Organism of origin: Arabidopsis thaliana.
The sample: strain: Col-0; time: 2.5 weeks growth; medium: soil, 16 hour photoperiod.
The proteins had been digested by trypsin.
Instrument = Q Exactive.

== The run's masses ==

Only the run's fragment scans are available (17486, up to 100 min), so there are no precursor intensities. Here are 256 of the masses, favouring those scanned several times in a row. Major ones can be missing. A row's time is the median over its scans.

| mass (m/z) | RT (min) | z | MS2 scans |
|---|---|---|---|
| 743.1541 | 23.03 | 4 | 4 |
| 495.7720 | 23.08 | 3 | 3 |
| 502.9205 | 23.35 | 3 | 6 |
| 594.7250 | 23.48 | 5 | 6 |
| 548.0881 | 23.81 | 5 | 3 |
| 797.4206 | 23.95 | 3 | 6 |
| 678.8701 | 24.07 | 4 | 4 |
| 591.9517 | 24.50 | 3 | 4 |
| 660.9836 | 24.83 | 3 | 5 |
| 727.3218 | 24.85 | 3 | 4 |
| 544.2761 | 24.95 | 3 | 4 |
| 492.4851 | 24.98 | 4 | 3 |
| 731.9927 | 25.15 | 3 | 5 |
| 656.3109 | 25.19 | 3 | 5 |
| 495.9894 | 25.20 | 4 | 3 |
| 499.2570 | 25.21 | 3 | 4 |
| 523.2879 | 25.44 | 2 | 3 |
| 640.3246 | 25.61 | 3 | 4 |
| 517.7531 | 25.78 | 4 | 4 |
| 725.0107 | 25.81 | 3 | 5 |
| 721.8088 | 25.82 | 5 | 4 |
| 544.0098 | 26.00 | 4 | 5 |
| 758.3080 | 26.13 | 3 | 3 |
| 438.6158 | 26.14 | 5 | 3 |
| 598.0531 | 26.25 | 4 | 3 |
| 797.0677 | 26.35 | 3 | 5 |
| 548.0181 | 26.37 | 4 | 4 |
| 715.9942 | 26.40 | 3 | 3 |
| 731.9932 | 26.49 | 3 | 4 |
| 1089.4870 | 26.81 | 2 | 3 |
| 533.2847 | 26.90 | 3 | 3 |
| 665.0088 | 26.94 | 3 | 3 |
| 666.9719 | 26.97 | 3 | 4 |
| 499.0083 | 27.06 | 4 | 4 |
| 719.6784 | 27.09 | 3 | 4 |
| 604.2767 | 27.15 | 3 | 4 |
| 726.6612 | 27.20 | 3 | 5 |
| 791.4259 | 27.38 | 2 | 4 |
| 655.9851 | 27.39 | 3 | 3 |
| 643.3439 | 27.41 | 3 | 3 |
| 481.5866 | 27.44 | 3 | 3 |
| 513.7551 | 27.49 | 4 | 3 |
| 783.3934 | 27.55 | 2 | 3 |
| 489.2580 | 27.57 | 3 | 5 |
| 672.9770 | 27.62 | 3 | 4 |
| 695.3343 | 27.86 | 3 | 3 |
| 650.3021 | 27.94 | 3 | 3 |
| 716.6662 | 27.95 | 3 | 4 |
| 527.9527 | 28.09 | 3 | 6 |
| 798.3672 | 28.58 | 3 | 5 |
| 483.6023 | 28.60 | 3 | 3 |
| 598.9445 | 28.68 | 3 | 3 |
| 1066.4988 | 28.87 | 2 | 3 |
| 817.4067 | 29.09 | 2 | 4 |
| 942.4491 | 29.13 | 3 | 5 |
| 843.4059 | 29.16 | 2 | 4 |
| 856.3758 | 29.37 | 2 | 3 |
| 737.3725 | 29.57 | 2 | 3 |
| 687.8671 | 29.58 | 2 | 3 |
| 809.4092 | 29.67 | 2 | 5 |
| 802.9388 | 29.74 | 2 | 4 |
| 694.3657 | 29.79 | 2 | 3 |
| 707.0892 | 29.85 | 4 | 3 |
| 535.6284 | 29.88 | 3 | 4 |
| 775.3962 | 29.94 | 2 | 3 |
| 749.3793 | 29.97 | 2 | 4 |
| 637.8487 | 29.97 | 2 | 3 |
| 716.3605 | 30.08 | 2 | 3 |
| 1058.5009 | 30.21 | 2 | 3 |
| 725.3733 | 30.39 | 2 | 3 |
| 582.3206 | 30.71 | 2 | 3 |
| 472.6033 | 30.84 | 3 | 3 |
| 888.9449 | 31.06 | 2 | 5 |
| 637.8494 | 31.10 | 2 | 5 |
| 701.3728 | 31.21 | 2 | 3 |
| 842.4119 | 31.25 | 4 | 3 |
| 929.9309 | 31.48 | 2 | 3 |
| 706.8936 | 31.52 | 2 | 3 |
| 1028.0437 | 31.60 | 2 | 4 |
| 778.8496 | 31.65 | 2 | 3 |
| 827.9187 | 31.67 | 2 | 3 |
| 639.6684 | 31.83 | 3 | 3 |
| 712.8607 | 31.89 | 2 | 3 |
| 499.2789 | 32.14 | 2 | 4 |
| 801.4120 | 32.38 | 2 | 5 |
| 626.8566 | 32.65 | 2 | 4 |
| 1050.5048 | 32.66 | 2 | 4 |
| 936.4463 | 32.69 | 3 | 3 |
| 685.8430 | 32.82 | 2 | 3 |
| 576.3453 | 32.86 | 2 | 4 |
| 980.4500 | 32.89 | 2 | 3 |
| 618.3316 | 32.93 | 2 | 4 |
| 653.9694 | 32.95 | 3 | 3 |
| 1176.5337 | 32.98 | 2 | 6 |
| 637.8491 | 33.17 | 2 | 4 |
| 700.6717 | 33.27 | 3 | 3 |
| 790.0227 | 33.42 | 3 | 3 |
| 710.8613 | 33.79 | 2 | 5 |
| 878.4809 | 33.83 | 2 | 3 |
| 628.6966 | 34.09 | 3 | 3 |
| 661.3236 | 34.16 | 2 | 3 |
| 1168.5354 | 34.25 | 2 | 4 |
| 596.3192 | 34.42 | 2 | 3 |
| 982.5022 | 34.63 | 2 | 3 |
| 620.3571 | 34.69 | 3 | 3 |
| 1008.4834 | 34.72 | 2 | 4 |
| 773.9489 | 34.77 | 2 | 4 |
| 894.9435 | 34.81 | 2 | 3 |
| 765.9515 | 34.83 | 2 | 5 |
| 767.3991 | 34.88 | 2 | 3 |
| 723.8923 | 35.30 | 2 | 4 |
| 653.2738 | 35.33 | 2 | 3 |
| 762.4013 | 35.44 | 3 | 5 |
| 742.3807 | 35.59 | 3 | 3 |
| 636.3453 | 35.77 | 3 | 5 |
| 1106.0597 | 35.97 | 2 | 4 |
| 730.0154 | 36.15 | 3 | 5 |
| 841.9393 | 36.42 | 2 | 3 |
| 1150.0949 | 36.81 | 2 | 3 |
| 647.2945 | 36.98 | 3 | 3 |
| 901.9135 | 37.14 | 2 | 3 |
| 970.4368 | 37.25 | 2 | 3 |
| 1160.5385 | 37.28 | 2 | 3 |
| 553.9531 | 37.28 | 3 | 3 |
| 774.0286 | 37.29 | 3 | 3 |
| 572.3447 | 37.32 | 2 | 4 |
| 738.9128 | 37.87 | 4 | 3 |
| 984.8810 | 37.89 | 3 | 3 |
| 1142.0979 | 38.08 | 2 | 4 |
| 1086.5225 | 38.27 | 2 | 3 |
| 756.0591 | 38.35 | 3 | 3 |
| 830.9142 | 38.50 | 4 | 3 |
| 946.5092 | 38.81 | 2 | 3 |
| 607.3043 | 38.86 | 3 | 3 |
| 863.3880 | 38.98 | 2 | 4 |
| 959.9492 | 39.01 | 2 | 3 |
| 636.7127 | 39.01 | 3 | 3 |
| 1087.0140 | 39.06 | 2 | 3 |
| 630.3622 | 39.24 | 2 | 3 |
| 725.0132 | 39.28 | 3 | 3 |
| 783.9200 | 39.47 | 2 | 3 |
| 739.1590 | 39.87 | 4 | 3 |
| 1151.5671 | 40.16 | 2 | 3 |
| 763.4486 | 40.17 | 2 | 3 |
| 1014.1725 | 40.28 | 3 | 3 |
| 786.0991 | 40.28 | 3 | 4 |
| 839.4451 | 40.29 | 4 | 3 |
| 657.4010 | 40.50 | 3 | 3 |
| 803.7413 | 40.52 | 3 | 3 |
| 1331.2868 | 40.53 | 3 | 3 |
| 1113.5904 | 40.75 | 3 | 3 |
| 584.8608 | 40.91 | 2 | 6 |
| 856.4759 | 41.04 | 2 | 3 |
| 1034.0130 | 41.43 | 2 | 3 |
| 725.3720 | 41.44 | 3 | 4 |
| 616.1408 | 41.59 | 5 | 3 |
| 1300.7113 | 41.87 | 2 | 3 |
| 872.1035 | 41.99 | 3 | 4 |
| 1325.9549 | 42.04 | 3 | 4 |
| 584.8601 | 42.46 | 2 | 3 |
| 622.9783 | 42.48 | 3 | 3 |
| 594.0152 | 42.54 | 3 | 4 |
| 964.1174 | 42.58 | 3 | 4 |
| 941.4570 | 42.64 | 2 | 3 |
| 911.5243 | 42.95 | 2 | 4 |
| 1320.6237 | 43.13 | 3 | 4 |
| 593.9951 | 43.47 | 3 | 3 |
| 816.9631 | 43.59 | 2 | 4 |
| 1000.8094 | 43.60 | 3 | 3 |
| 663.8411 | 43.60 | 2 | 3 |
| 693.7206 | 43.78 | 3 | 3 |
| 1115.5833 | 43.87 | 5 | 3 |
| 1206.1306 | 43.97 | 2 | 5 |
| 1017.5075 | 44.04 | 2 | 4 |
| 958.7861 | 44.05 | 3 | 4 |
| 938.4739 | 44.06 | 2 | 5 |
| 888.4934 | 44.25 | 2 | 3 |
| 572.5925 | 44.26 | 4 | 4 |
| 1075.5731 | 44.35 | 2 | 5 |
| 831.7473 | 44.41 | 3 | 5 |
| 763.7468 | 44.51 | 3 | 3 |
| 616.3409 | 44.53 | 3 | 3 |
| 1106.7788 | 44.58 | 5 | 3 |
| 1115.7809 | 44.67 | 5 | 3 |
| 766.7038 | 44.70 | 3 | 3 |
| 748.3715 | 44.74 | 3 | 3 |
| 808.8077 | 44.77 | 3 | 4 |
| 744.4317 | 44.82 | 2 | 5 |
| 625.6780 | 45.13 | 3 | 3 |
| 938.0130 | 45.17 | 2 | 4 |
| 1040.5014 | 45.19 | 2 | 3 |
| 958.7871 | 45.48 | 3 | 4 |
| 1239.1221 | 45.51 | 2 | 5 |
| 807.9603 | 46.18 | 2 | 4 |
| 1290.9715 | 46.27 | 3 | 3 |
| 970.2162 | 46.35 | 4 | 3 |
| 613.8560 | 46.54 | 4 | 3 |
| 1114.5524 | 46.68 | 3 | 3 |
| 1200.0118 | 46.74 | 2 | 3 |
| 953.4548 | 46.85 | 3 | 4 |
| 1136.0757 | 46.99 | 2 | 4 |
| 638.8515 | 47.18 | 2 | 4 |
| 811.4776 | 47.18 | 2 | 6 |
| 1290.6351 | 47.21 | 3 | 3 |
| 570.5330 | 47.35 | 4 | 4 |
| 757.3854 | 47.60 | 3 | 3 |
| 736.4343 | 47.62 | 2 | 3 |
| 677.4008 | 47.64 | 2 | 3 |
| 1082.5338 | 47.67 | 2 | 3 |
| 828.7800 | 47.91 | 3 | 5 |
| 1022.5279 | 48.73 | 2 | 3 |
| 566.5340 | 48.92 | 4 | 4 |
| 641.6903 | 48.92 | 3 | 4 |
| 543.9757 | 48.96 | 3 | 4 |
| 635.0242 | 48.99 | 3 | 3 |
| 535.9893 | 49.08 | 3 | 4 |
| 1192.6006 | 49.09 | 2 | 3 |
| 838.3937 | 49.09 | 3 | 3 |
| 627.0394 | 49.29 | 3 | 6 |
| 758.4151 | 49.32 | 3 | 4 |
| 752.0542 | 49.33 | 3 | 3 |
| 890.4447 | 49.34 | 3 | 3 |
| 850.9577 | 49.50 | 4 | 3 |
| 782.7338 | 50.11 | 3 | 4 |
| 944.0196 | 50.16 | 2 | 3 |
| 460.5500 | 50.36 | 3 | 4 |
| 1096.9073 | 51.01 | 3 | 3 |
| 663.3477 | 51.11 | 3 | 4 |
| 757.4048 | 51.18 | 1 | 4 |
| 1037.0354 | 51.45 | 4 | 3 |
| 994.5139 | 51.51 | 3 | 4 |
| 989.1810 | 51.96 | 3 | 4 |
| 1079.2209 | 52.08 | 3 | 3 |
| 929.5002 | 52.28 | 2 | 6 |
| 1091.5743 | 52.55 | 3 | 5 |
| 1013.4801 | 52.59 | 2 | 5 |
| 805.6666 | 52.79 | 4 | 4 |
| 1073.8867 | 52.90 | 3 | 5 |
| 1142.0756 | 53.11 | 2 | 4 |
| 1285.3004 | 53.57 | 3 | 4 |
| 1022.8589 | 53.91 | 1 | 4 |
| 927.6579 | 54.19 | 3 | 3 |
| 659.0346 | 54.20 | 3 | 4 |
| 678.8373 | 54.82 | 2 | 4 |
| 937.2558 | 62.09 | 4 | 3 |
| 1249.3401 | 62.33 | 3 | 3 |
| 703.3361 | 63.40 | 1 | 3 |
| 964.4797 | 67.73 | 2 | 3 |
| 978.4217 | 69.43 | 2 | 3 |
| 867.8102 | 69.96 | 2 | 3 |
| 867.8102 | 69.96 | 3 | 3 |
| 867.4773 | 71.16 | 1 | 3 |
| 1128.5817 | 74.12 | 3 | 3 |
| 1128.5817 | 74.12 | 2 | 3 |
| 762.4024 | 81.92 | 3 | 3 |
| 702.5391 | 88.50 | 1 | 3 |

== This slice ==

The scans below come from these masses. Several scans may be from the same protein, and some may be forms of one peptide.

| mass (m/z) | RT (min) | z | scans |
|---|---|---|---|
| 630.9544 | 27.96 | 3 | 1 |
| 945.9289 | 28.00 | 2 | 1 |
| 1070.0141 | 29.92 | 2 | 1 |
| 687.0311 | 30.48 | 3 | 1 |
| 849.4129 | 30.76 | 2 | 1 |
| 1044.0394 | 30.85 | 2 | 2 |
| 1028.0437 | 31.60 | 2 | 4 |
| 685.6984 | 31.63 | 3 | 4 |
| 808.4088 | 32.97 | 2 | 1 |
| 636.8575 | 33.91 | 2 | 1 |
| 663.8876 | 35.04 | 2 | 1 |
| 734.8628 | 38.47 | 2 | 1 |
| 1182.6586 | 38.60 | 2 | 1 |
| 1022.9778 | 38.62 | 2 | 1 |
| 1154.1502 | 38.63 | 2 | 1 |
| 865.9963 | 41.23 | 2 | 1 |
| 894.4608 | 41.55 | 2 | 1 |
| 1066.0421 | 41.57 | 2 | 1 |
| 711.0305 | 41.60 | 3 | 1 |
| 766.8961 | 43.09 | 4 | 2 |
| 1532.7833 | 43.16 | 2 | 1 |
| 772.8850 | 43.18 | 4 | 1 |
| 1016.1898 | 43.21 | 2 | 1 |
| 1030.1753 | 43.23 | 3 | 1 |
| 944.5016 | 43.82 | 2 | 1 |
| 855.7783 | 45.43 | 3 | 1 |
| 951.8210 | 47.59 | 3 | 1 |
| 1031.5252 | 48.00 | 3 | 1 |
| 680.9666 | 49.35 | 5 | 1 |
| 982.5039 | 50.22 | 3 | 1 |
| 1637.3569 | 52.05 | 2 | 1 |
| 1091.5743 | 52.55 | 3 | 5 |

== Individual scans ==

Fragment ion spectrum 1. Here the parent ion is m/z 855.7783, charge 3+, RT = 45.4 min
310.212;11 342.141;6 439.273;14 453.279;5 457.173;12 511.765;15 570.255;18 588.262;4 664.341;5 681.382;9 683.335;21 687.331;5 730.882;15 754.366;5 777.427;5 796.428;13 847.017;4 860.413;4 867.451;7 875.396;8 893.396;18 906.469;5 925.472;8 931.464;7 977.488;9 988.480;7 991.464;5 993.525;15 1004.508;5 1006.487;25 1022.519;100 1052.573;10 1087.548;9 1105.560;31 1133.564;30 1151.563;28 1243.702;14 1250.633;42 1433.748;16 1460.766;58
Labelled peaks: 310.212 is int LVP; 342.141 is y3; 457.173 is y4; 511.765 is y9^2; 570.255 is y5; 681.382 is int PEILLD; 683.335 is y6; 730.882 is y13^2; 796.428 is y7; 875.396 is b9-18; 893.396 is b9; 925.472 is y8; 988.480 is b10-18; 1004.508 is y9-18; 1006.487 is b10; 1022.519 is y9; 1087.548 is b11-18; 1105.560 is b11; 1133.564 is y10-18; 1151.563 is y10; 1250.633 is y11; 1460.766 is y13
Interpretation: YAAISQDSGLVPIVEPEILLDGEH
Conf.: 0.99
Source protein: Fructose-bisphosphate aldolase 2, chloroplastic (FBA2, Q944G9)

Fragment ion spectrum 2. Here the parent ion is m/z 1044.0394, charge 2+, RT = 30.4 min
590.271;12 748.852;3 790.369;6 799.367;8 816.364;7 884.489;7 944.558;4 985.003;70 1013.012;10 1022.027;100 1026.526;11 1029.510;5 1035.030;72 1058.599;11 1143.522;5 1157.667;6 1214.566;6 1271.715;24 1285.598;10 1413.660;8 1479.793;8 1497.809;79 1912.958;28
Labelled peaks: 590.271 is b5; 748.852 is b14-18^2; 816.364 is b7; 884.489 is y17^2; 944.558 is y9; 985.003 is y18-17^2; 1035.030 is precursor-18^2; 1058.599 is y10; 1143.522 is b10; 1157.667 is y11; 1214.566 is b11; 1271.715 is y12; 1285.598 is b12; 1413.660 is b13; 1479.793 is y14-18; 1497.809 is y14; 1912.958 is b18
Interpretation: TW[Dioxidation]GGRPENVNAAQTTLLAR
Conf.: 0.85
Source protein: Fructose-bisphosphate aldolase 2, chloroplastic (FBA2, Q944G9)

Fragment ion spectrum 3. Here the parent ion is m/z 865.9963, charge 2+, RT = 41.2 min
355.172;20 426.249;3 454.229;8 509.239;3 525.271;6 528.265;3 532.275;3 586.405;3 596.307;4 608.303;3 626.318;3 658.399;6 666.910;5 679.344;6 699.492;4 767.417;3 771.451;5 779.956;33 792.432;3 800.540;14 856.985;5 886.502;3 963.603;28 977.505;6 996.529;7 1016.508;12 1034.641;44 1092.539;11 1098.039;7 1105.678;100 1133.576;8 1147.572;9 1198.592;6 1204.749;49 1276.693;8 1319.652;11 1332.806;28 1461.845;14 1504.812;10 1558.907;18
Labelled peaks: 454.229 is int PEQV; 509.239 is b5-18; 525.271 is int PEQVA; 586.405 is y4; 596.307 is int PEQVAA; 608.303 is b6-18; 626.318 is b6; 658.399 is y11-17^2; 666.910 is y11^2; 679.344 is b7-18; 699.492 is y5; 779.956 is y13^2; 800.540 is y6; 856.985 is precursor-18^2; 963.603 is y7; 1034.641 is y8; 1105.678 is y9; 1204.749 is y10; 1332.806 is y11; 1461.845 is y12; 1558.907 is y13
Interpretation: ATPEQVAAYTLK[Carbamidomethyl]LLR
Conf.: 0.70
Source protein: Fructose-bisphosphate aldolase 2, chloroplastic (FBA2, Q944G9), if the peptide is right

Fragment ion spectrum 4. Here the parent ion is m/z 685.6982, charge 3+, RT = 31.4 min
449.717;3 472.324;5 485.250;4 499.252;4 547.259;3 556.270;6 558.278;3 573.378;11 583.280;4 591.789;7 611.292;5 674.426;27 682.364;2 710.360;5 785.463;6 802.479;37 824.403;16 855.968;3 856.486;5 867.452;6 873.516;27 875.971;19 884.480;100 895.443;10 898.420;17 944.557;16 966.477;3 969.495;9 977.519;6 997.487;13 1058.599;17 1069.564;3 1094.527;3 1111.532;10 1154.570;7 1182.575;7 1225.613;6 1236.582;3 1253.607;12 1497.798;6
Compared with scan 2, the neutral mass is about 31.99 Da lighter. Shared peaks include scan 2's y9, y10, y14 and y17^2. Shifted by that mass: scan 2's b5 to 558.278, b10 to 1111.532, b11 to 1182.575, b12 to 1253.607.
Labelled peaks: 449.717 is b8^2; 472.324 is y4; 499.252 is b9^2; 547.259 is b10-18^2; 556.270 is b10^2; 558.278 is b5; 573.378 is y5; 583.280 is b11-17^2; 591.789 is b11^2; 674.426 is y6; 785.463 is y7-17; 802.479 is y7; 855.968 is y16^2; 856.486 is y8-17; 873.516 is y8; 875.971 is y17-17^2; 884.480 is y17^2; 898.420 is b8; 944.557 is y9; 969.495 is a9; 977.519 is y18^2; 997.487 is b9; 1058.599 is y10; 1111.532 is b10; 1154.570 is a11; 1182.575 is b11; 1225.613 is a12; 1236.582 is b12-17; 1253.607 is b12; 1497.798 is y14
Interpretation: TWGGRPENVNAAQTTLLAR
Conf.: 0.99
Source protein: Fructose-bisphosphate aldolase 2, chloroplastic (FBA2, Q944G9)

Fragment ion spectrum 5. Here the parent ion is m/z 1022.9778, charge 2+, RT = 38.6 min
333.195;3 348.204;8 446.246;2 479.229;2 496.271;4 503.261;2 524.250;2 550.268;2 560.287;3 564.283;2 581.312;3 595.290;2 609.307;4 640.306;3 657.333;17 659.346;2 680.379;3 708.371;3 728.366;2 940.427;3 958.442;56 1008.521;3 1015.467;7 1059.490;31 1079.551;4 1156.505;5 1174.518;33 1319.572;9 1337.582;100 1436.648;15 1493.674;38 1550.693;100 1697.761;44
Labelled peaks: nothing assigned
Interpretation: unidentified

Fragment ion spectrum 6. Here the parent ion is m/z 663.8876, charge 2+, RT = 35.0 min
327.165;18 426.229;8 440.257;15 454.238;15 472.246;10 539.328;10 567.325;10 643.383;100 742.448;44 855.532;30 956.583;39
Labelled peaks: 454.238 is b5-18; 472.246 is b5; 567.325 is b6-18; 643.383 is y7; 742.448 is y8; 855.532 is y9; 956.583 is y10
Interpretation: AADLTLVPSAAIGK
Conf.: 0.90
Source protein: Sulfoquinovosyl transferase SQD2 (SQD2, Q8S4F6)

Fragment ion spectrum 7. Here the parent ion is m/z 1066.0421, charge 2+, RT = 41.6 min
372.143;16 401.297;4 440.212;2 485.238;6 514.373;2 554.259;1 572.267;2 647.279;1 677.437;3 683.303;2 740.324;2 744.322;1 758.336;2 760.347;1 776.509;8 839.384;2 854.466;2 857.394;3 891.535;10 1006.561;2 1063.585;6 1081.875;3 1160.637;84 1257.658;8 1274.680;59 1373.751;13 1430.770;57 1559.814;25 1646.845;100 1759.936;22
Labelled peaks: 485.238 is b4; 514.373 is y4; 554.259 is b5-18; 572.267 is b5; 677.437 is y5; 683.303 is b6-18; 740.324 is b7-18; 758.336 is b7; 776.509 is y6; 891.535 is y7; 1006.561 is y8; 1063.585 is y9; 1160.637 is y10; 1257.658 is y11-17; 1274.680 is y11; 1373.751 is y12; 1430.770 is y13; 1559.814 is y14; 1646.845 is y15; 1759.936 is y16
Interpretation: DQQISEGVNPGDDVYIILR
Conf.: 0.99
Source protein: Protein LOW PSII ACCUMULATION 1, chloroplastic (LPA1, Q9SRY4)

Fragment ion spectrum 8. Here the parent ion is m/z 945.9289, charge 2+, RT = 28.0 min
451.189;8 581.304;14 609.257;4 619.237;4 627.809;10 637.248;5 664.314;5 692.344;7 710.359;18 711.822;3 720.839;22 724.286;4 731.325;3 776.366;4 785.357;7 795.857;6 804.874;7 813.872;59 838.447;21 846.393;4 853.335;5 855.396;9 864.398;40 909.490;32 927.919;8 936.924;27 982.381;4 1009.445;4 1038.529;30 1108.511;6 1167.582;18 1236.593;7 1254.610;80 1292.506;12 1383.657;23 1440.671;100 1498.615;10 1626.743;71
Labelled peaks: 451.189 is b4; 581.304 is y5; 609.257 is a6; 619.237 is b6-18; 627.809 is y11^2; 637.248 is b6; 692.344 is y6-18; 710.359 is y6; 711.822 is y13-18^2; 720.839 is y13^2; 724.286 is b7; 776.366 is y14-18^2; 785.357 is y14^2; 804.874 is y15-18^2; 813.872 is y15^2; 838.447 is y7; 853.335 is b8; 855.396 is y16-18^2; 864.398 is y16^2; 909.490 is y8; 936.924 is precursor-18^2; 982.381 is b9; 1038.529 is y9; 1167.582 is y10; 1236.593 is y11-18; 1254.610 is y11; 1292.506 is b12-18; 1383.657 is y12; 1440.671 is y13; 1498.615 is b14; 1626.743 is y15
Interpretation: YTGEGESEEAKEGMFVK
Conf.: 0.99
Source protein: Fructose-bisphosphate aldolase 2, chloroplastic (FBA2, Q944G9) (or a close relative)

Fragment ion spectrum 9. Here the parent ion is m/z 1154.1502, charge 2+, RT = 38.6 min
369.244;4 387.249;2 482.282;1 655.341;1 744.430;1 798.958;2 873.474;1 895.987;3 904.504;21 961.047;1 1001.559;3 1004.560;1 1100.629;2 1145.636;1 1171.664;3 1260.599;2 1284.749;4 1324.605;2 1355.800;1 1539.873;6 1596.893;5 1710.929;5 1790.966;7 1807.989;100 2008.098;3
Labelled peaks: 744.430 is y7; 798.958 is y16^2; 873.474 is y8; 895.987 is y18-17^2; 904.504 is y18^2; 961.047 is y19^2; 1001.559 is y9; 1004.560 is y20^2; 1100.629 is y10; 1145.636 is precursor-17^2; 1171.664 is y11; 1284.749 is y12; 1355.800 is y13; 1539.873 is y15; 1596.893 is y16; 1710.929 is y17; 1790.966 is y18-17; 1807.989 is y18; 2008.098 is y20
Interpretation: TVVSIPNGPSALAVKEAAWGLAR
Conf.: 0.99
Source protein: Fructose-bisphosphate aldolase 2, chloroplastic (FBA2, Q944G9) (or a close relative)

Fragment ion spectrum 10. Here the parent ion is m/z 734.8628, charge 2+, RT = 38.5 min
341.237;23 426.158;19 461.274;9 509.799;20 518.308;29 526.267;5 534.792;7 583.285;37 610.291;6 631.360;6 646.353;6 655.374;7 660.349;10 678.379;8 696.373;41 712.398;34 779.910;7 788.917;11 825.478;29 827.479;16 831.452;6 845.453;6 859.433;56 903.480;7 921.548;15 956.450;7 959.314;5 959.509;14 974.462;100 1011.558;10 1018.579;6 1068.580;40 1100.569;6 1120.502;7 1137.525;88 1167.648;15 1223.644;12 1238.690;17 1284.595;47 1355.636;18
Labelled peaks: nothing assigned
Interpretation: no peptide assigned

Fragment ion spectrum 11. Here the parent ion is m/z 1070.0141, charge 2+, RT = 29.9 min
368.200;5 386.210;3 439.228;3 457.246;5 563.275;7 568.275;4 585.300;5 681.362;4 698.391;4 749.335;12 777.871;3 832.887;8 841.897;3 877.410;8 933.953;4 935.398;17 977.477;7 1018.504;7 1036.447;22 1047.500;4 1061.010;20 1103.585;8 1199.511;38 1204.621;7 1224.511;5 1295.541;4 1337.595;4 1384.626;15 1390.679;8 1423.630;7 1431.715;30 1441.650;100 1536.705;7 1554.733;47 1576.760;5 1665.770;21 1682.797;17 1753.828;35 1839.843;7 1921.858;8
Labelled peaks: 368.200 is b4-18; 386.210 is b4; 439.228 is b5-18; 457.246 is b5; 563.275 is y5; 568.275 is b6-17; 585.300 is b6; 681.362 is b7-17; 698.391 is b7; 749.335 is y7; 777.871 is y14^2; 832.887 is y15-18^2; 841.897 is y15^2; 877.410 is y16^2; 933.953 is y17^2; 935.398 is y9; 977.477 is y18^2; 1036.447 is y10; 1061.010 is precursor-18^2; 1103.585 is b10; 1199.511 is y11; 1204.621 is b11; 1384.626 is y12; 1390.679 is b13; 1423.630 is y13-18; 1441.650 is y13; 1536.705 is y14-18; 1554.733 is y14; 1576.760 is b15; 1665.770 is y15-17; 1682.797 is y15; 1753.828 is y16; 1921.858 is b18
Interpretation: ANSLAQLGK[Carbamidomethyl]YTGEGESEEAK
Conf.: 0.90
Source protein: Fructose-bisphosphate aldolase 2, chloroplastic (FBA2, Q944G9) (or a close relative)

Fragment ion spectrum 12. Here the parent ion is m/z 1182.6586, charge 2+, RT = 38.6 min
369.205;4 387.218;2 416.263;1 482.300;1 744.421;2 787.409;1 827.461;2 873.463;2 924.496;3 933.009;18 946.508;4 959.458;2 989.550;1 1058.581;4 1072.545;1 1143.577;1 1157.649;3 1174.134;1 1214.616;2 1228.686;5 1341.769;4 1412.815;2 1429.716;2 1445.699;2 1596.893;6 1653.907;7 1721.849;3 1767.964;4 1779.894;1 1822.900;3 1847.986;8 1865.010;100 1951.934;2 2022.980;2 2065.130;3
Relative to scan 9, this peptide measures about 57.02 Da heavier. Shared peaks include scan 9's y7 and y8. Shifted by that mass: that scan's y9 to 1058.581, y10 to 1157.649, y11 to 1228.686, y12 to 1341.769, y13 to 1412.815.
Labelled peaks: 416.263 is y4; 482.300 is b5-18; 744.421 is y7; 827.461 is y16^2; 873.463 is y8; 924.496 is y18-17^2; 933.009 is y18^2; 989.550 is y19^2; 1058.581 is y9; 1157.649 is y10; 1228.686 is y11; 1341.769 is y12; 1412.815 is y13; 1596.893 is y15; 1653.907 is y16; 1767.964 is y17; 1847.986 is y18-17; 1865.010 is y18; 2065.130 is y20
Interpretation: TVVSIPNGPSALAVK[Carbamidomethyl]EAAWGLAR
Conf.: 0.75
Source protein: Fructose-bisphosphate aldolase 2, chloroplastic (FBA2, Q944G9) (or a close relative), if the peptide is right

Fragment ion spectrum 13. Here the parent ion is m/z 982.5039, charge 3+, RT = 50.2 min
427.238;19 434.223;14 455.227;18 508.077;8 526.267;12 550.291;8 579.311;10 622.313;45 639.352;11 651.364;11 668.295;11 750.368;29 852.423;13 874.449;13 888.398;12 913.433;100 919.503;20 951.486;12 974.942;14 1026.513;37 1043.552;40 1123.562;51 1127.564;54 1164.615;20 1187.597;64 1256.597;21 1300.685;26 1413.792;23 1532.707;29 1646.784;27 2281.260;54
Labelled peaks: 434.223 is y4; 622.313 is y6; 750.368 is y7; 913.433 is y8; 1026.513 is y9; 1127.564 is y10; 1187.597 is b13; 1256.597 is y11; 1300.685 is b14; 1413.792 is b15; 1532.707 is y13
Interpretation: VSAPGLGQYVSGAILFEETLYQSTTEGK
Conf.: 0.90
Source protein: Fructose-bisphosphate aldolase 2, chloroplastic (FBA2, Q944G9)

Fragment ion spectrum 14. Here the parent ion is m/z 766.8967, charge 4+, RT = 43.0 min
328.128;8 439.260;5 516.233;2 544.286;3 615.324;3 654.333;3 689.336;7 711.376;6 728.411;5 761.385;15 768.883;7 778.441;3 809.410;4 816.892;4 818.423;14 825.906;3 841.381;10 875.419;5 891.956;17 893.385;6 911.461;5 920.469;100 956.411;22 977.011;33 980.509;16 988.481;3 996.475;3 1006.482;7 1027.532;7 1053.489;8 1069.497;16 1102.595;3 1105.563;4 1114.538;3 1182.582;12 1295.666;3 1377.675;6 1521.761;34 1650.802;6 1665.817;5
Compared with scan 1, the neutral mass is about 499.24 Da heavier. Recurring here: scan 1's b10 and b11. Shifted by that mass: scan 1's y3 to 841.381 (y7 here), y4 to 956.411 (y8 here), y5 to 1069.497 (y9 here), y6 to 1182.582 (y10 here), y7 to 1295.666 (y11 here).
Labelled peaks: 439.260 is int PIVE; 761.385 is y13^2; 816.892 is y14-18^2; 825.906 is y14^2; 841.381 is y7; 956.411 is y8; 980.509 is y17^2; 988.481 is b10-18; 1006.482 is b10; 1069.497 is y9; 1105.563 is b11; 1182.582 is y10; 1295.666 is y11; 1521.761 is y13; 1650.802 is y14
Interpretation: YAAISQDSGLVPIVEPEILLDGEHDIDR
Conf.: 0.90
Source protein: Fructose-bisphosphate aldolase 2, chloroplastic (FBA2, Q944G9)

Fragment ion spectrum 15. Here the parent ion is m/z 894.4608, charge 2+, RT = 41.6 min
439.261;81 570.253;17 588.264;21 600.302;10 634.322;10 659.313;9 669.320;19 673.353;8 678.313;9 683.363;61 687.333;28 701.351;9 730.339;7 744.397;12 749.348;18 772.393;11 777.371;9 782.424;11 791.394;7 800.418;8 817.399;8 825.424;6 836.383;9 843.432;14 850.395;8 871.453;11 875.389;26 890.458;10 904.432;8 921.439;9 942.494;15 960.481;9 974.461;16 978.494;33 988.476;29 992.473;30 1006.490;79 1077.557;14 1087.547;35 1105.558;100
Relative to scan 1, this peptide measures about 777.41 Da lighter. Recurring here: scan 1's b10 and b11. Moved by the same mass: that scan's y13 to 683.363 (y6 here).
Labelled peaks: 634.322 is b6; 683.363 is y6; 749.348 is b7; 782.424 is y7; 836.383 is b8; 875.389 is b9-18; 978.494 is a10; 988.476 is b10-18; 1006.490 is b10; 1077.557 is a11; 1087.547 is b11-18; 1105.558 is b11
Interpretation: YAAISQDSGLVPIVEPE
Conf.: 0.90
Source protein: Fructose-bisphosphate aldolase 2, chloroplastic (FBA2, Q944G9) (or a close relative)

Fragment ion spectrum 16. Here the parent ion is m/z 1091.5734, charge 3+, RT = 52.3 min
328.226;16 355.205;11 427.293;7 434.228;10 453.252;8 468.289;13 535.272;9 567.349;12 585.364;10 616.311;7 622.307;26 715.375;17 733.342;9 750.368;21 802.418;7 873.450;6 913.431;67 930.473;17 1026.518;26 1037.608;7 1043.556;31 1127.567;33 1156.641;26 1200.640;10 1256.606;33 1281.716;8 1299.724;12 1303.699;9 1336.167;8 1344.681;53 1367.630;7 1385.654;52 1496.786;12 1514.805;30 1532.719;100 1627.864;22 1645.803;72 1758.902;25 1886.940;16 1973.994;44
Against scan 13, this peptide measures about 327.21 Da heavier. Shared peaks include that scan's y4, y6, y7, y8, y9, y10, y11 and y13. Shifted by that mass: that scan's b13 to 1514.805 (b16 here).
Labelled peaks: 328.226 is b3; 427.293 is b4; 434.228 is y4; 535.272 is y5; 567.349 is b6-18; 585.364 is b6; 616.311 is int PGLGQY; 622.307 is y6; 733.342 is y7-17; 750.368 is y7; 913.431 is y8; 1026.518 is y9; 1037.608 is b11; 1127.567 is y10; 1256.606 is y11; 1281.716 is b13-18; 1299.724 is b13; 1336.167 is y25-17^2; 1344.681 is y25^2; 1367.630 is y12-18; 1385.654 is y12; 1514.805 is b16; 1532.719 is y13; 1645.803 is y14; 1758.902 is y15; 1886.940 is y17; 1973.994 is y18
Interpretation: TLLVSAPGLGQYVSGAILFEETLYQSTTEGK
Conf.: 0.99
Source protein: Fructose-bisphosphate aldolase 2, chloroplastic (FBA2, Q944G9)

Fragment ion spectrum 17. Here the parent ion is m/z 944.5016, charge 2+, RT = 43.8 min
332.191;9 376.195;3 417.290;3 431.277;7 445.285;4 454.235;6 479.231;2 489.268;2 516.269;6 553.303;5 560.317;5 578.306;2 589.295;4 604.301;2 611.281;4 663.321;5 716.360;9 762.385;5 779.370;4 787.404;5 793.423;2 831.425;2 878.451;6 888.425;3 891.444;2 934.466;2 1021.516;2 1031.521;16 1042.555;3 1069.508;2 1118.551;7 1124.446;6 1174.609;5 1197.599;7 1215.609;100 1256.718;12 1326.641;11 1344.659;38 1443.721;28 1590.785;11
Labelled peaks: 417.290 is a4; 445.285 is b4; 454.235 is y4; 479.231 is int PFAY; 516.269 is y9^2; 553.303 is y5; 716.360 is y6; 787.404 is y7; 934.466 is y8; 1031.521 is y9; 1118.551 is y10; 1197.599 is y11-18; 1215.609 is y11; 1326.641 is y12-18; 1344.659 is y12; 1443.721 is y13; 1590.785 is y14
Interpretation: IALFVEPSPFAYVSGYK
Conf.: 0.99
Source protein: Sulfoquinovosyl transferase SQD2 (SQD2, Q8S4F6)

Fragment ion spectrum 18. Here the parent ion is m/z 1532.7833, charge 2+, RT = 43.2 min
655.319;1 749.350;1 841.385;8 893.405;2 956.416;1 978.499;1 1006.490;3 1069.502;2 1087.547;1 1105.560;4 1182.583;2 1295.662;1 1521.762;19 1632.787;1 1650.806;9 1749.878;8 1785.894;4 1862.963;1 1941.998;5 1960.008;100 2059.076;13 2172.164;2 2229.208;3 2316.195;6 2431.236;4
Same neutral mass as scan 14, in a different charge state and at about the same time. Shared peaks include that scan's b11, y7, y8, y9, y10, y11, y13 and y14.
Labelled peaks: 655.319 is y5; 749.350 is b7; 841.385 is y7; 893.405 is b9; 956.416 is y8; 978.499 is a10; 1006.490 is b10; 1069.502 is y9; 1087.547 is b11-18; 1105.560 is b11; 1182.583 is y10; 1295.662 is y11; 1521.762 is y13; 1632.787 is y14-18; 1650.806 is y14; 1749.878 is y15; 1862.963 is y16; 1941.998 is y17-18; 1960.008 is y17; 2059.076 is y18; 2172.164 is y19; 2229.208 is y20; 2431.236 is y22
Interpretation: YAAISQDSGLVPIVEPEILLDGEHDIDR
Conf.: 0.99
Source protein: Fructose-bisphosphate aldolase 2, chloroplastic (FBA2, Q944G9)

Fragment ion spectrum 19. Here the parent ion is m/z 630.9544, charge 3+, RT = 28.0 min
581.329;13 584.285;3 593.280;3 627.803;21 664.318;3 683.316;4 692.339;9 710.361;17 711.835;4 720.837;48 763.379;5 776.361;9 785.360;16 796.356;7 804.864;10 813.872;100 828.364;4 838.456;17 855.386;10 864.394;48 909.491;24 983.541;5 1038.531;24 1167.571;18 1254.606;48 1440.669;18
The same neutral mass as scan 8, in a different charge state and at about the same time. The peaks in common include scan 8's y10, y11, y11^2, y13, y13^2, y14^2, y15^2 and y16^2.
Labelled peaks: 584.285 is y10^2; 627.803 is y11^2; 683.316 is y12-18^2; 710.361 is y6; 711.835 is y13-18^2; 720.837 is y13^2; 776.361 is y14-18^2; 785.360 is y14^2; 804.864 is y15-18^2; 813.872 is y15^2; 838.456 is y7; 855.386 is y16-18^2; 864.394 is y16^2; 909.491 is y8; 1038.531 is y9; 1167.571 is y10; 1254.606 is y11; 1440.669 is y13
Interpretation: YTGEGESEEAKEGMFVK
Conf.: 0.99
Source protein: Fructose-bisphosphate aldolase 2, chloroplastic (FBA2, Q944G9) (or a close relative)

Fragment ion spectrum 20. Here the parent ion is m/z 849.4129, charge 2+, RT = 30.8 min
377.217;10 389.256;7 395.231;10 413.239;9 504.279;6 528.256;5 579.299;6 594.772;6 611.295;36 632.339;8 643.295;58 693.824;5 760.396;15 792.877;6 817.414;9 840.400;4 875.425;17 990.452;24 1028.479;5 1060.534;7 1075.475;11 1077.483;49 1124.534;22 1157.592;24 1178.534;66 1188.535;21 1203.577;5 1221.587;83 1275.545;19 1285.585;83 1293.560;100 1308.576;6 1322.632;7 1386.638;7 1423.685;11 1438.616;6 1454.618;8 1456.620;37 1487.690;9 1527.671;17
Labelled peaks: 395.231 is b4-18; 413.239 is b4; 528.256 is y4; 594.772 is y10^2; 611.295 is y11-64^2; 643.295 is y11^2; 693.824 is y12^2; 792.877 is y14^2; 817.414 is precursor-64^2; 840.400 is precursor-18^2; 1124.534 is y10-64; 1188.535 is y10; 1221.587 is y11-64; 1285.585 is y11; 1322.632 is y12-64; 1386.638 is y12; 1423.685 is y13-64; 1487.690 is y13
Interpretation: LPTTPPESM[Oxidation]TVSM[Oxidation]FK
Conf.: 0.90
Source protein: 3-dehydroquinate synthase, chloroplastic (DHQS, Q8VYV7)
Looks chimeric with: GLAYDTSDDQQDITR (2+), giving 389.256 is y3; 504.279 is y4; 632.339 is y5; 760.396 is y6; 875.425 is y7; 990.452 is y8; 1077.483 is y9; 1178.534 is y10; 1293.560 is y11; 1456.620 is y12; 1527.671 is y13

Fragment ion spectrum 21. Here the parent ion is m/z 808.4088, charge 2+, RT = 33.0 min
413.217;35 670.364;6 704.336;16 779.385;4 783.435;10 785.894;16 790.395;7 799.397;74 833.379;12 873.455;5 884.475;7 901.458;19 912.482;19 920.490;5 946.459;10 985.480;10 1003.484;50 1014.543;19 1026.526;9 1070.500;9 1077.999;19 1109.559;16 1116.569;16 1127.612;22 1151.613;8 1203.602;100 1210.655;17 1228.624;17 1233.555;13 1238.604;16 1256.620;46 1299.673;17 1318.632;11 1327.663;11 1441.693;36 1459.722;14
Labelled peaks: 413.217 is b3; 704.336 is y6; 783.435 is b7; 799.397 is precursor-18^2; 833.379 is y7; 912.482 is b8; 946.459 is y8; 985.480 is y9-18; 1003.484 is y9; 1026.526 is b9; 1109.559 is b10-18; 1116.569 is y10; 1203.602 is y11; 1228.624 is a11; 1238.604 is b11-18; 1256.620 is b11; 1318.632 is y12; 1327.663 is b12; 1441.693 is b13
Interpretation: [Formyl]-RLDSIGLENTEANR
Conf.: 0.75
Source protein: Fructose-bisphosphate aldolase 2, chloroplastic (FBA2, Q944G9), if the peptide is right

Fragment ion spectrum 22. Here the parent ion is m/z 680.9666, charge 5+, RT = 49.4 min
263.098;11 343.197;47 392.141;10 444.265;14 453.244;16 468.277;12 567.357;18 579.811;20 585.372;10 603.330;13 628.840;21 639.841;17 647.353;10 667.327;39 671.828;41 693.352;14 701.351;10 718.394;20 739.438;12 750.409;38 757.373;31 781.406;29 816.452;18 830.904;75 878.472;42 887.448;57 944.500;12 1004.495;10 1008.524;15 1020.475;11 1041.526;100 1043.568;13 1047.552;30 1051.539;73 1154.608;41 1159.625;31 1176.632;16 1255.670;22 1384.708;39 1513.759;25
Against scan 16, this peptide measures about 128.10 Da heavier. The peaks in common include scan 16's b6. Moved by the same mass: scan 16's y6 to 750.409 (y7 here), y7 to 878.472 (y8 here), y8 to 1041.526 (y9 here), y9 to 1154.608 (y10 here), y10 to 1255.670 (y11 here).
Labelled peaks: 453.244 is int PGLGQ; 567.357 is b6-18; 585.372 is b6; 701.351 is y19^3; 739.438 is b8; 750.409 is y7; 757.373 is y13^2; 830.904 is y14^2; 878.472 is y8; 887.448 is y15^2; 1041.526 is y9; 1051.539 is y19^2; 1154.608 is y10; 1255.670 is y11; 1384.708 is y12; 1513.759 is y13
Interpretation: TLLVSAPGLGQYVSGAILFEETLYQSTTEGKK
Conf.: 0.90
Source protein: Fructose-bisphosphate aldolase 2, chloroplastic (FBA2, Q944G9)

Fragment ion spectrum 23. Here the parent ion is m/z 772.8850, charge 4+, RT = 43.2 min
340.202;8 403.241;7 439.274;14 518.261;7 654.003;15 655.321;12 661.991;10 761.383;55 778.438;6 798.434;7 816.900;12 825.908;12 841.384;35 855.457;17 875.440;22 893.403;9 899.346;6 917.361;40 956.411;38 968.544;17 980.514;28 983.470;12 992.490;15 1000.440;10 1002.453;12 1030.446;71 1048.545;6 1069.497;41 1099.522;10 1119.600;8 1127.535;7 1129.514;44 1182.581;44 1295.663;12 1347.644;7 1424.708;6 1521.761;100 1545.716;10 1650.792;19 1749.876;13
Relative to scan 14, the neutral mass is about 23.95 Da heavier. The peaks in common include that scan's y9, y10, y11, y13, y13^2, y14, y14^2 and y17^2. Shifted by that mass: scan 14's b10 to 1030.446, b11 to 1129.514.
Labelled peaks: 518.261 is y4; 654.003 is y17^3; 655.321 is y5; 761.383 is y13^2; 816.900 is y14-18^2; 825.908 is y14^2; 841.384 is y7; 875.440 is y15^2; 899.346 is b9-18; 917.361 is b9; 956.411 is y8; 980.514 is y17^2; 1002.453 is a10; 1030.446 is b10; 1069.497 is y9; 1129.514 is b11; 1182.581 is y10; 1295.663 is y11; 1424.708 is y12; 1521.761 is y13; 1650.792 is y14; 1749.876 is y15
Interpretation: YAAISQDSGLVPIVEPEILLDGEHDIDR + an aluminium ion in place of three protons (+23.958 Da) (site open)
Conf.: 0.90
Source protein: Fructose-bisphosphate aldolase 2, chloroplastic (FBA2, Q944G9)

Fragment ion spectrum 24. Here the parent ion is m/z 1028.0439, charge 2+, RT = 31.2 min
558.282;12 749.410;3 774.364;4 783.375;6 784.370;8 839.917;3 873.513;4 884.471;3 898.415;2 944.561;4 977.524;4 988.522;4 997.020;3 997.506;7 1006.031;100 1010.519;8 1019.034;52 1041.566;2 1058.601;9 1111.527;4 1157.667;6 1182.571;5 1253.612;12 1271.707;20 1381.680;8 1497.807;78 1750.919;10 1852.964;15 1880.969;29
Same neutral mass as scan 4, in a different charge state and at about the same time. Recurring here: that scan's b11, b12, y8, y9, y10, y14, y17^2 and y18^2.
Labelled peaks: 558.282 is b5; 749.410 is y14^2; 783.375 is b15-18^2; 784.370 is b7; 839.917 is b16-18^2; 873.513 is y8; 884.471 is y17^2; 898.415 is b8; 944.561 is y9; 977.524 is y18^2; 1019.034 is precursor-18^2; 1041.566 is y10-17; 1058.601 is y10; 1111.527 is b10; 1157.667 is y11; 1182.571 is b11; 1253.612 is b12; 1271.707 is y12; 1381.680 is b13; 1497.807 is y14; 1750.919 is y17-17; 1852.964 is a18; 1880.969 is b18
Interpretation: TWGGRPENVNAAQTTLLAR
Conf.: 0.99
Source protein: Fructose-bisphosphate aldolase 2, chloroplastic (FBA2, Q944G9)

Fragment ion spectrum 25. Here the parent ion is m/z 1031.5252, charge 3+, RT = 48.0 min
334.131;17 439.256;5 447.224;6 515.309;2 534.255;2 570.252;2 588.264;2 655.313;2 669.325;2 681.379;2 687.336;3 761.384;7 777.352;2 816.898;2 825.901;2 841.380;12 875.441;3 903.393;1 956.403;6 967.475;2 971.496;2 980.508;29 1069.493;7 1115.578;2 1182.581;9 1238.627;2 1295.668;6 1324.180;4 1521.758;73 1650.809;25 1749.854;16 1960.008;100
Labelled peaks: 439.256 is int PIVE; 447.224 is b4; 534.255 is b5; 655.313 is y5; 681.379 is int PEILLD; 761.384 is y13^2; 777.352 is b7; 816.898 is y14-18^2; 825.901 is y14^2; 841.380 is y7; 875.441 is y15^2; 903.393 is b9-18; 956.403 is y8; 971.496 is y17-18^2; 980.508 is y17^2; 1069.493 is y9; 1182.581 is y10; 1295.668 is y11; 1521.758 is y13; 1650.809 is y14; 1749.854 is y15; 1960.008 is y17
Interpretation: [Formyl]-YAAISQDSGLVPIVEPEILLDGEHDIDR
Conf.: 0.35
Source protein: Fructose-bisphosphate aldolase 2, chloroplastic (FBA2, Q944G9), if the peptide is right

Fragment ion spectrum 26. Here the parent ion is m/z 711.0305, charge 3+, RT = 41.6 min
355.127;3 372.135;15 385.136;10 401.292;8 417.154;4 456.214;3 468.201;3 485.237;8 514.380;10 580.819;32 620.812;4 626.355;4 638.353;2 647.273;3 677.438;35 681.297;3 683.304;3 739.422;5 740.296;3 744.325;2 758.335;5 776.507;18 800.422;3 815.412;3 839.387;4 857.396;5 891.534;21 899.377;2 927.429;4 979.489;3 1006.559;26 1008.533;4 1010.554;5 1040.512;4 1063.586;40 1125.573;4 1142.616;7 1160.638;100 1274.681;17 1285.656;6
Same neutral mass as scan 7, at another charge and at about the same time. Shared peaks include scan 7's y4, y5, y6, y7, y8, y9, y10 and y11.
Labelled peaks: 355.127 is b3-17; 385.136 is int PGDD; 401.292 is y3; 485.237 is b4; 514.380 is y4; 580.819 is y10^2; 647.273 is int PGDDVY; 677.438 is y5; 683.304 is b6-18; 758.335 is b7; 776.507 is y6; 815.412 is y15-17^2; 839.387 is b8-18; 857.396 is b8; 891.534 is y7; 1006.559 is y8; 1008.533 is y18^2; 1063.586 is y9; 1142.616 is y10-18; 1160.638 is y10; 1274.681 is y11
Interpretation: DQQISEGVNPGDDVYIILR
Conf.: 0.99
Source protein: Protein LOW PSII ACCUMULATION 1, chloroplastic (LPA1, Q9SRY4)

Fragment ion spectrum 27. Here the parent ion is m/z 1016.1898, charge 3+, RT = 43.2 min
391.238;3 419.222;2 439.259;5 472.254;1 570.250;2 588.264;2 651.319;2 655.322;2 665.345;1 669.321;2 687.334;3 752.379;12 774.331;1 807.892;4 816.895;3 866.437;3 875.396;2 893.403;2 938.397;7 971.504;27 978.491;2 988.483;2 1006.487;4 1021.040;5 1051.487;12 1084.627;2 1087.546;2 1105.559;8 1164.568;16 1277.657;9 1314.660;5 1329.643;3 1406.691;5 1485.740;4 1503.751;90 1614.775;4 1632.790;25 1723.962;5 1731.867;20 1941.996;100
Labelled peaks: 439.259 is int PIVE; 655.322 is y5; 752.379 is y13^2; 807.892 is y14-18^2; 816.895 is y14^2; 866.437 is y15^2; 875.396 is b9-18; 893.403 is b9; 938.397 is y8; 971.504 is y17^2; 978.491 is a10; 988.483 is b10-18; 1006.487 is b10; 1021.040 is y18^2; 1051.487 is y9; 1087.546 is b11-18; 1105.559 is b11; 1164.568 is y10; 1277.657 is y11; 1314.660 is y24^2; 1406.691 is y12; 1485.740 is y13-18; 1503.751 is y13; 1614.775 is y14-18; 1632.790 is y14; 1731.867 is y15; 1941.996 is y17
Interpretation: YAAISQDSGLVPIVEPEILLD[Dehydrated]GEHDIDR
Conf.: 0.25
Alternatives: YAAISQDSGLVPIVEPEILLDGE[Dehydrated]HDIDR (confidence 0.10)
Source protein: Fructose-bisphosphate aldolase 2, chloroplastic (FBA2, Q944G9), if the peptide is right

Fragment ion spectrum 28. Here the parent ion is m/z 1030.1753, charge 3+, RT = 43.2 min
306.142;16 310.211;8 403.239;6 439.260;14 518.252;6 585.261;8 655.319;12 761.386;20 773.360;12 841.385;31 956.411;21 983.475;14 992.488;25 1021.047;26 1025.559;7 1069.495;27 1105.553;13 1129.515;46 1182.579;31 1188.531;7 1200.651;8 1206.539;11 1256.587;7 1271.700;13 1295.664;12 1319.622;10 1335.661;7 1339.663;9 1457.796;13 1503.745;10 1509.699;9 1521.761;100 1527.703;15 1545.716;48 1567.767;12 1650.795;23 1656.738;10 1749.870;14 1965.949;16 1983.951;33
Same neutral mass and time as scan 23, whose y8, y9, y10, y11, y13, y13^2, y14 and y15 recur. So this is probably the same peptide, although on its own this scan gives no match.
Labelled peaks: nothing assigned
Interpretation: unknown

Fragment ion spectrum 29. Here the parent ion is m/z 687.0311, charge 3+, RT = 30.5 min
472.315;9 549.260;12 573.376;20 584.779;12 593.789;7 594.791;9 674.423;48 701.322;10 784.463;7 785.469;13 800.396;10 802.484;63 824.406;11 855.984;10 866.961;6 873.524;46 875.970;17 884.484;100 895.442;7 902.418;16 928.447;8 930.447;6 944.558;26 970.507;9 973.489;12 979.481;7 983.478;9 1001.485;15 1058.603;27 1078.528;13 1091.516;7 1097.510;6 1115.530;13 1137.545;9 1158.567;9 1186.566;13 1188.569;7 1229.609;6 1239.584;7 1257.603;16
Against scan 24, this peptide measures about 4.00 Da heavier. Recurring here: that scan's y8, y9, y10 and y17^2. Moved by the same mass: that scan's b8 to 902.418, b10 to 1115.530, b11 to 1186.566, b12 to 1257.603.
Labelled peaks: 549.260 is b10-18^2; 573.376 is y5; 584.779 is b11-18^2; 593.789 is b11^2; 674.423 is y6; 802.484 is y7; 873.524 is y8; 875.970 is y17-17^2; 884.484 is y17^2; 902.418 is b8; 944.558 is y9; 970.507 is y18-18^2; 973.489 is a9; 983.478 is b9-18; 1001.485 is b9; 1058.603 is y10; 1097.510 is b10-18; 1115.530 is b10; 1158.567 is a11; 1186.566 is b11; 1229.609 is a12; 1239.584 is b12-18; 1257.603 is b12
Interpretation: TW[Trp->Kynurenin]GGRPENVNAAQTTLLAR
Conf.: 0.90
Source protein: Fructose-bisphosphate aldolase 2, chloroplastic (FBA2, Q944G9)

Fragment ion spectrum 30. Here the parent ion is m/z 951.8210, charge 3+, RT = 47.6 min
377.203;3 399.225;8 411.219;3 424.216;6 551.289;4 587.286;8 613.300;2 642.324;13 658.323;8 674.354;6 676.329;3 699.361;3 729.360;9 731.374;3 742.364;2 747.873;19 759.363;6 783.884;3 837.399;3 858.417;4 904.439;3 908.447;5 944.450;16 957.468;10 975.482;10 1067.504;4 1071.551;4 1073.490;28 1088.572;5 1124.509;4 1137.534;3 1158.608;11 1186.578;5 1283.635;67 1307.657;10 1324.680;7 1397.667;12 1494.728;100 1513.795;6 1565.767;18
Labelled peaks: 399.225 is b4; 424.216 is y3; 587.286 is y4; 642.324 is y11^2; 658.323 is y5; 674.354 is b6; 729.360 is y6; 747.873 is y13^2; 904.439 is b8; 944.450 is y8; 957.468 is b9-18; 975.482 is b9; 1071.551 is b10-17; 1073.490 is y9; 1088.572 is b10; 1186.578 is y10; 1283.635 is y11; 1397.667 is y12; 1494.728 is y13; 1565.767 is y14
Interpretation: DALVQFETALSLAPNPIESQAAYYNK
Conf.: 0.99
Source protein: Protein LOW PSII ACCUMULATION 1, chloroplastic (LPA1, Q9SRY4)

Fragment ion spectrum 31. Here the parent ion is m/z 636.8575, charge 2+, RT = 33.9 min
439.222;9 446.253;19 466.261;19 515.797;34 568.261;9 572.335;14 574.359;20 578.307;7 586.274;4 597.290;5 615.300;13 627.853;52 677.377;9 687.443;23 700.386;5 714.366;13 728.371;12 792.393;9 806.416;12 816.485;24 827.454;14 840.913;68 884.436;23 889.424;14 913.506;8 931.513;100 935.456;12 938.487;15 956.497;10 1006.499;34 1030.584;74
Labelled peaks: 439.222 is b4-18; 466.261 is y8^2; 515.797 is y9^2; 568.261 is b5-18; 572.335 is y10^2; 574.359 is y5; 586.274 is b5; 627.853 is precursor-18^2; 687.443 is y6; 816.485 is y7; 827.454 is b7; 913.506 is y8-18; 931.513 is y8; 938.487 is b8-18; 956.497 is b8; 1030.584 is y9
Interpretation: ELVDELKEIGK
Conf.: 0.99
Source protein: Rhodanese-like domain-containing protein 4, chloroplastic (STR4, Q9M158)

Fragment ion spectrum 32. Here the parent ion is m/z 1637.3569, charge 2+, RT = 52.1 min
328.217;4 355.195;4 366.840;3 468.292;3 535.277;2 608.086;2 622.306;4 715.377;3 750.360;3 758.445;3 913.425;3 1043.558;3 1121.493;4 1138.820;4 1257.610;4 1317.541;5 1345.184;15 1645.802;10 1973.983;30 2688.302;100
Labelled peaks: 328.217 is b3; 535.277 is y5; 622.306 is y6; 750.360 is y7; 913.425 is y8; 1645.802 is y14; 1973.983 is y18; 2688.302 is y25
Interpretation: TLLVSAPGLGQYVSGAILFEETLYQSTTEGK picked at isotope +1
Conf.: 0.90
Source protein: Fructose-bisphosphate aldolase 2, chloroplastic (FBA2, Q944G9)

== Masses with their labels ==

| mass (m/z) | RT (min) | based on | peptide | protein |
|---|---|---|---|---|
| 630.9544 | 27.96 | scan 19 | YTGEGESEEAKEGMFVK | FBA2 (or a close relative) |
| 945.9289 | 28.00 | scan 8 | YTGEGESEEAKEGMFVK | FBA2 (or a close relative) |
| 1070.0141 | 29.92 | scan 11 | ANSLAQLGK[Carbamidomethyl]YTGEGESEEAK | FBA2 (or a close relative) |
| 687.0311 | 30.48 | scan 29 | TW[Trp->Kynurenin]GGRPENVNAAQTTLLAR | FBA2 |
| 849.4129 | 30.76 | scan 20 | LPTTPPESM[Oxidation]TVSM[Oxidation]FK | DHQS |
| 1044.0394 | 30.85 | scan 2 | TW[Dioxidation]GGRPENVNAAQTTLLAR | FBA2 |
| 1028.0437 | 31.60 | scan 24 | TWGGRPENVNAAQTTLLAR | FBA2 |
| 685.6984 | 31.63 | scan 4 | TWGGRPENVNAAQTTLLAR | FBA2 |
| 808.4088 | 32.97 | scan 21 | [Formyl]-RLDSIGLENTEANR (uncertain) | FBA2, if the peptide is right |
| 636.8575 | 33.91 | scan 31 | ELVDELKEIGK | STR4 |
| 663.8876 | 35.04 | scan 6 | AADLTLVPSAAIGK | SQD2 |
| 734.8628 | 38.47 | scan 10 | no label | - |
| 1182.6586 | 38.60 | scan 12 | TVVSIPNGPSALAVK[Carbamidomethyl]EAAWGLAR (uncertain) | FBA2 (or a close relative), if the peptide is right |
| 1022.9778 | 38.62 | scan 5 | no label | - |
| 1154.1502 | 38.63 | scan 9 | TVVSIPNGPSALAVKEAAWGLAR | FBA2 (or a close relative) |
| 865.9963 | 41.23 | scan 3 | ATPEQVAAYTLK[Carbamidomethyl]LLR (uncertain) | FBA2, if the peptide is right |
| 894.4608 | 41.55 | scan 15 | YAAISQDSGLVPIVEPE | FBA2 (or a close relative) |
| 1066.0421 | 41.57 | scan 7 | DQQISEGVNPGDDVYIILR | LPA1 |
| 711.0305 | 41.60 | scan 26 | DQQISEGVNPGDDVYIILR | LPA1 |
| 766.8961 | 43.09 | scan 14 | YAAISQDSGLVPIVEPEILLDGEHDIDR | FBA2 |
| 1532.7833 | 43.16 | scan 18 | YAAISQDSGLVPIVEPEILLDGEHDIDR | FBA2 |
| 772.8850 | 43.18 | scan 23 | YAAISQDSGLVPIVEPEILLDGEHDIDR with an aluminium ion in place of three protons (+23.958 Da); the site is not settled | FBA2 |
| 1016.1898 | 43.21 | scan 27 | YAAISQDSGLVPIVEPEILLD[Dehydrated]GEHDIDR (only a guess) | FBA2, if the peptide is right |
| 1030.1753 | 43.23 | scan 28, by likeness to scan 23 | YAAISQDSGLVPIVEPEILLDGEHDIDR with an aluminium ion in place of three protons (+23.958 Da); the site is not settled | FBA2 |
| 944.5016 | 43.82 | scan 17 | IALFVEPSPFAYVSGYK | SQD2 |
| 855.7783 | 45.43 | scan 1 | YAAISQDSGLVPIVEPEILLDGEH | FBA2 |
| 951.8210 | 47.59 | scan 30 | DALVQFETALSLAPNPIESQAAYYNK | LPA1 |
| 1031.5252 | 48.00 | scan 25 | [Formyl]-YAAISQDSGLVPIVEPEILLDGEHDIDR (only a guess) | FBA2, if the peptide is right |
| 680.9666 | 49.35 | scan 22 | TLLVSAPGLGQYVSGAILFEETLYQSTTEGKK | FBA2 |
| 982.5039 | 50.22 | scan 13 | VSAPGLGQYVSGAILFEETLYQSTTEGK | FBA2 |
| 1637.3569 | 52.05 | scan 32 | TLLVSAPGLGQYVSGAILFEETLYQSTTEGK picked at isotope +1 | FBA2 |
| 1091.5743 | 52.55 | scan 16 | TLLVSAPGLGQYVSGAILFEETLYQSTTEGK | FBA2 |

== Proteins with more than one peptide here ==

- Scans 1, 2, 4, 8, 9, 11, 13, 14, 15, 16, 18, 19, 22, 23, 24, 29 and 32: 10 peptides of Fructose-bisphosphate aldolase 2, chloroplastic (FBA2, Q944G9). These scans cover residues 100-131, 188-238, 348-366 and 369-394 of its 398 residues. 4 of the peptides could also come from a close relative. Scans 3, 12, 21, 25 and 27 may belong here too.
- Scans 6 and 17: 2 peptides of Sulfoquinovosyl transferase SQD2 (SQD2, Q8S4F6). These scans cover residues 106-122 and 250-263 of its 510 residues.
- Scans 7, 26 and 30: 2 peptides of Protein LOW PSII ACCUMULATION 1, chloroplastic (LPA1, Q9SRY4). These scans cover residues 93-118 and 401-419 of its 453 residues.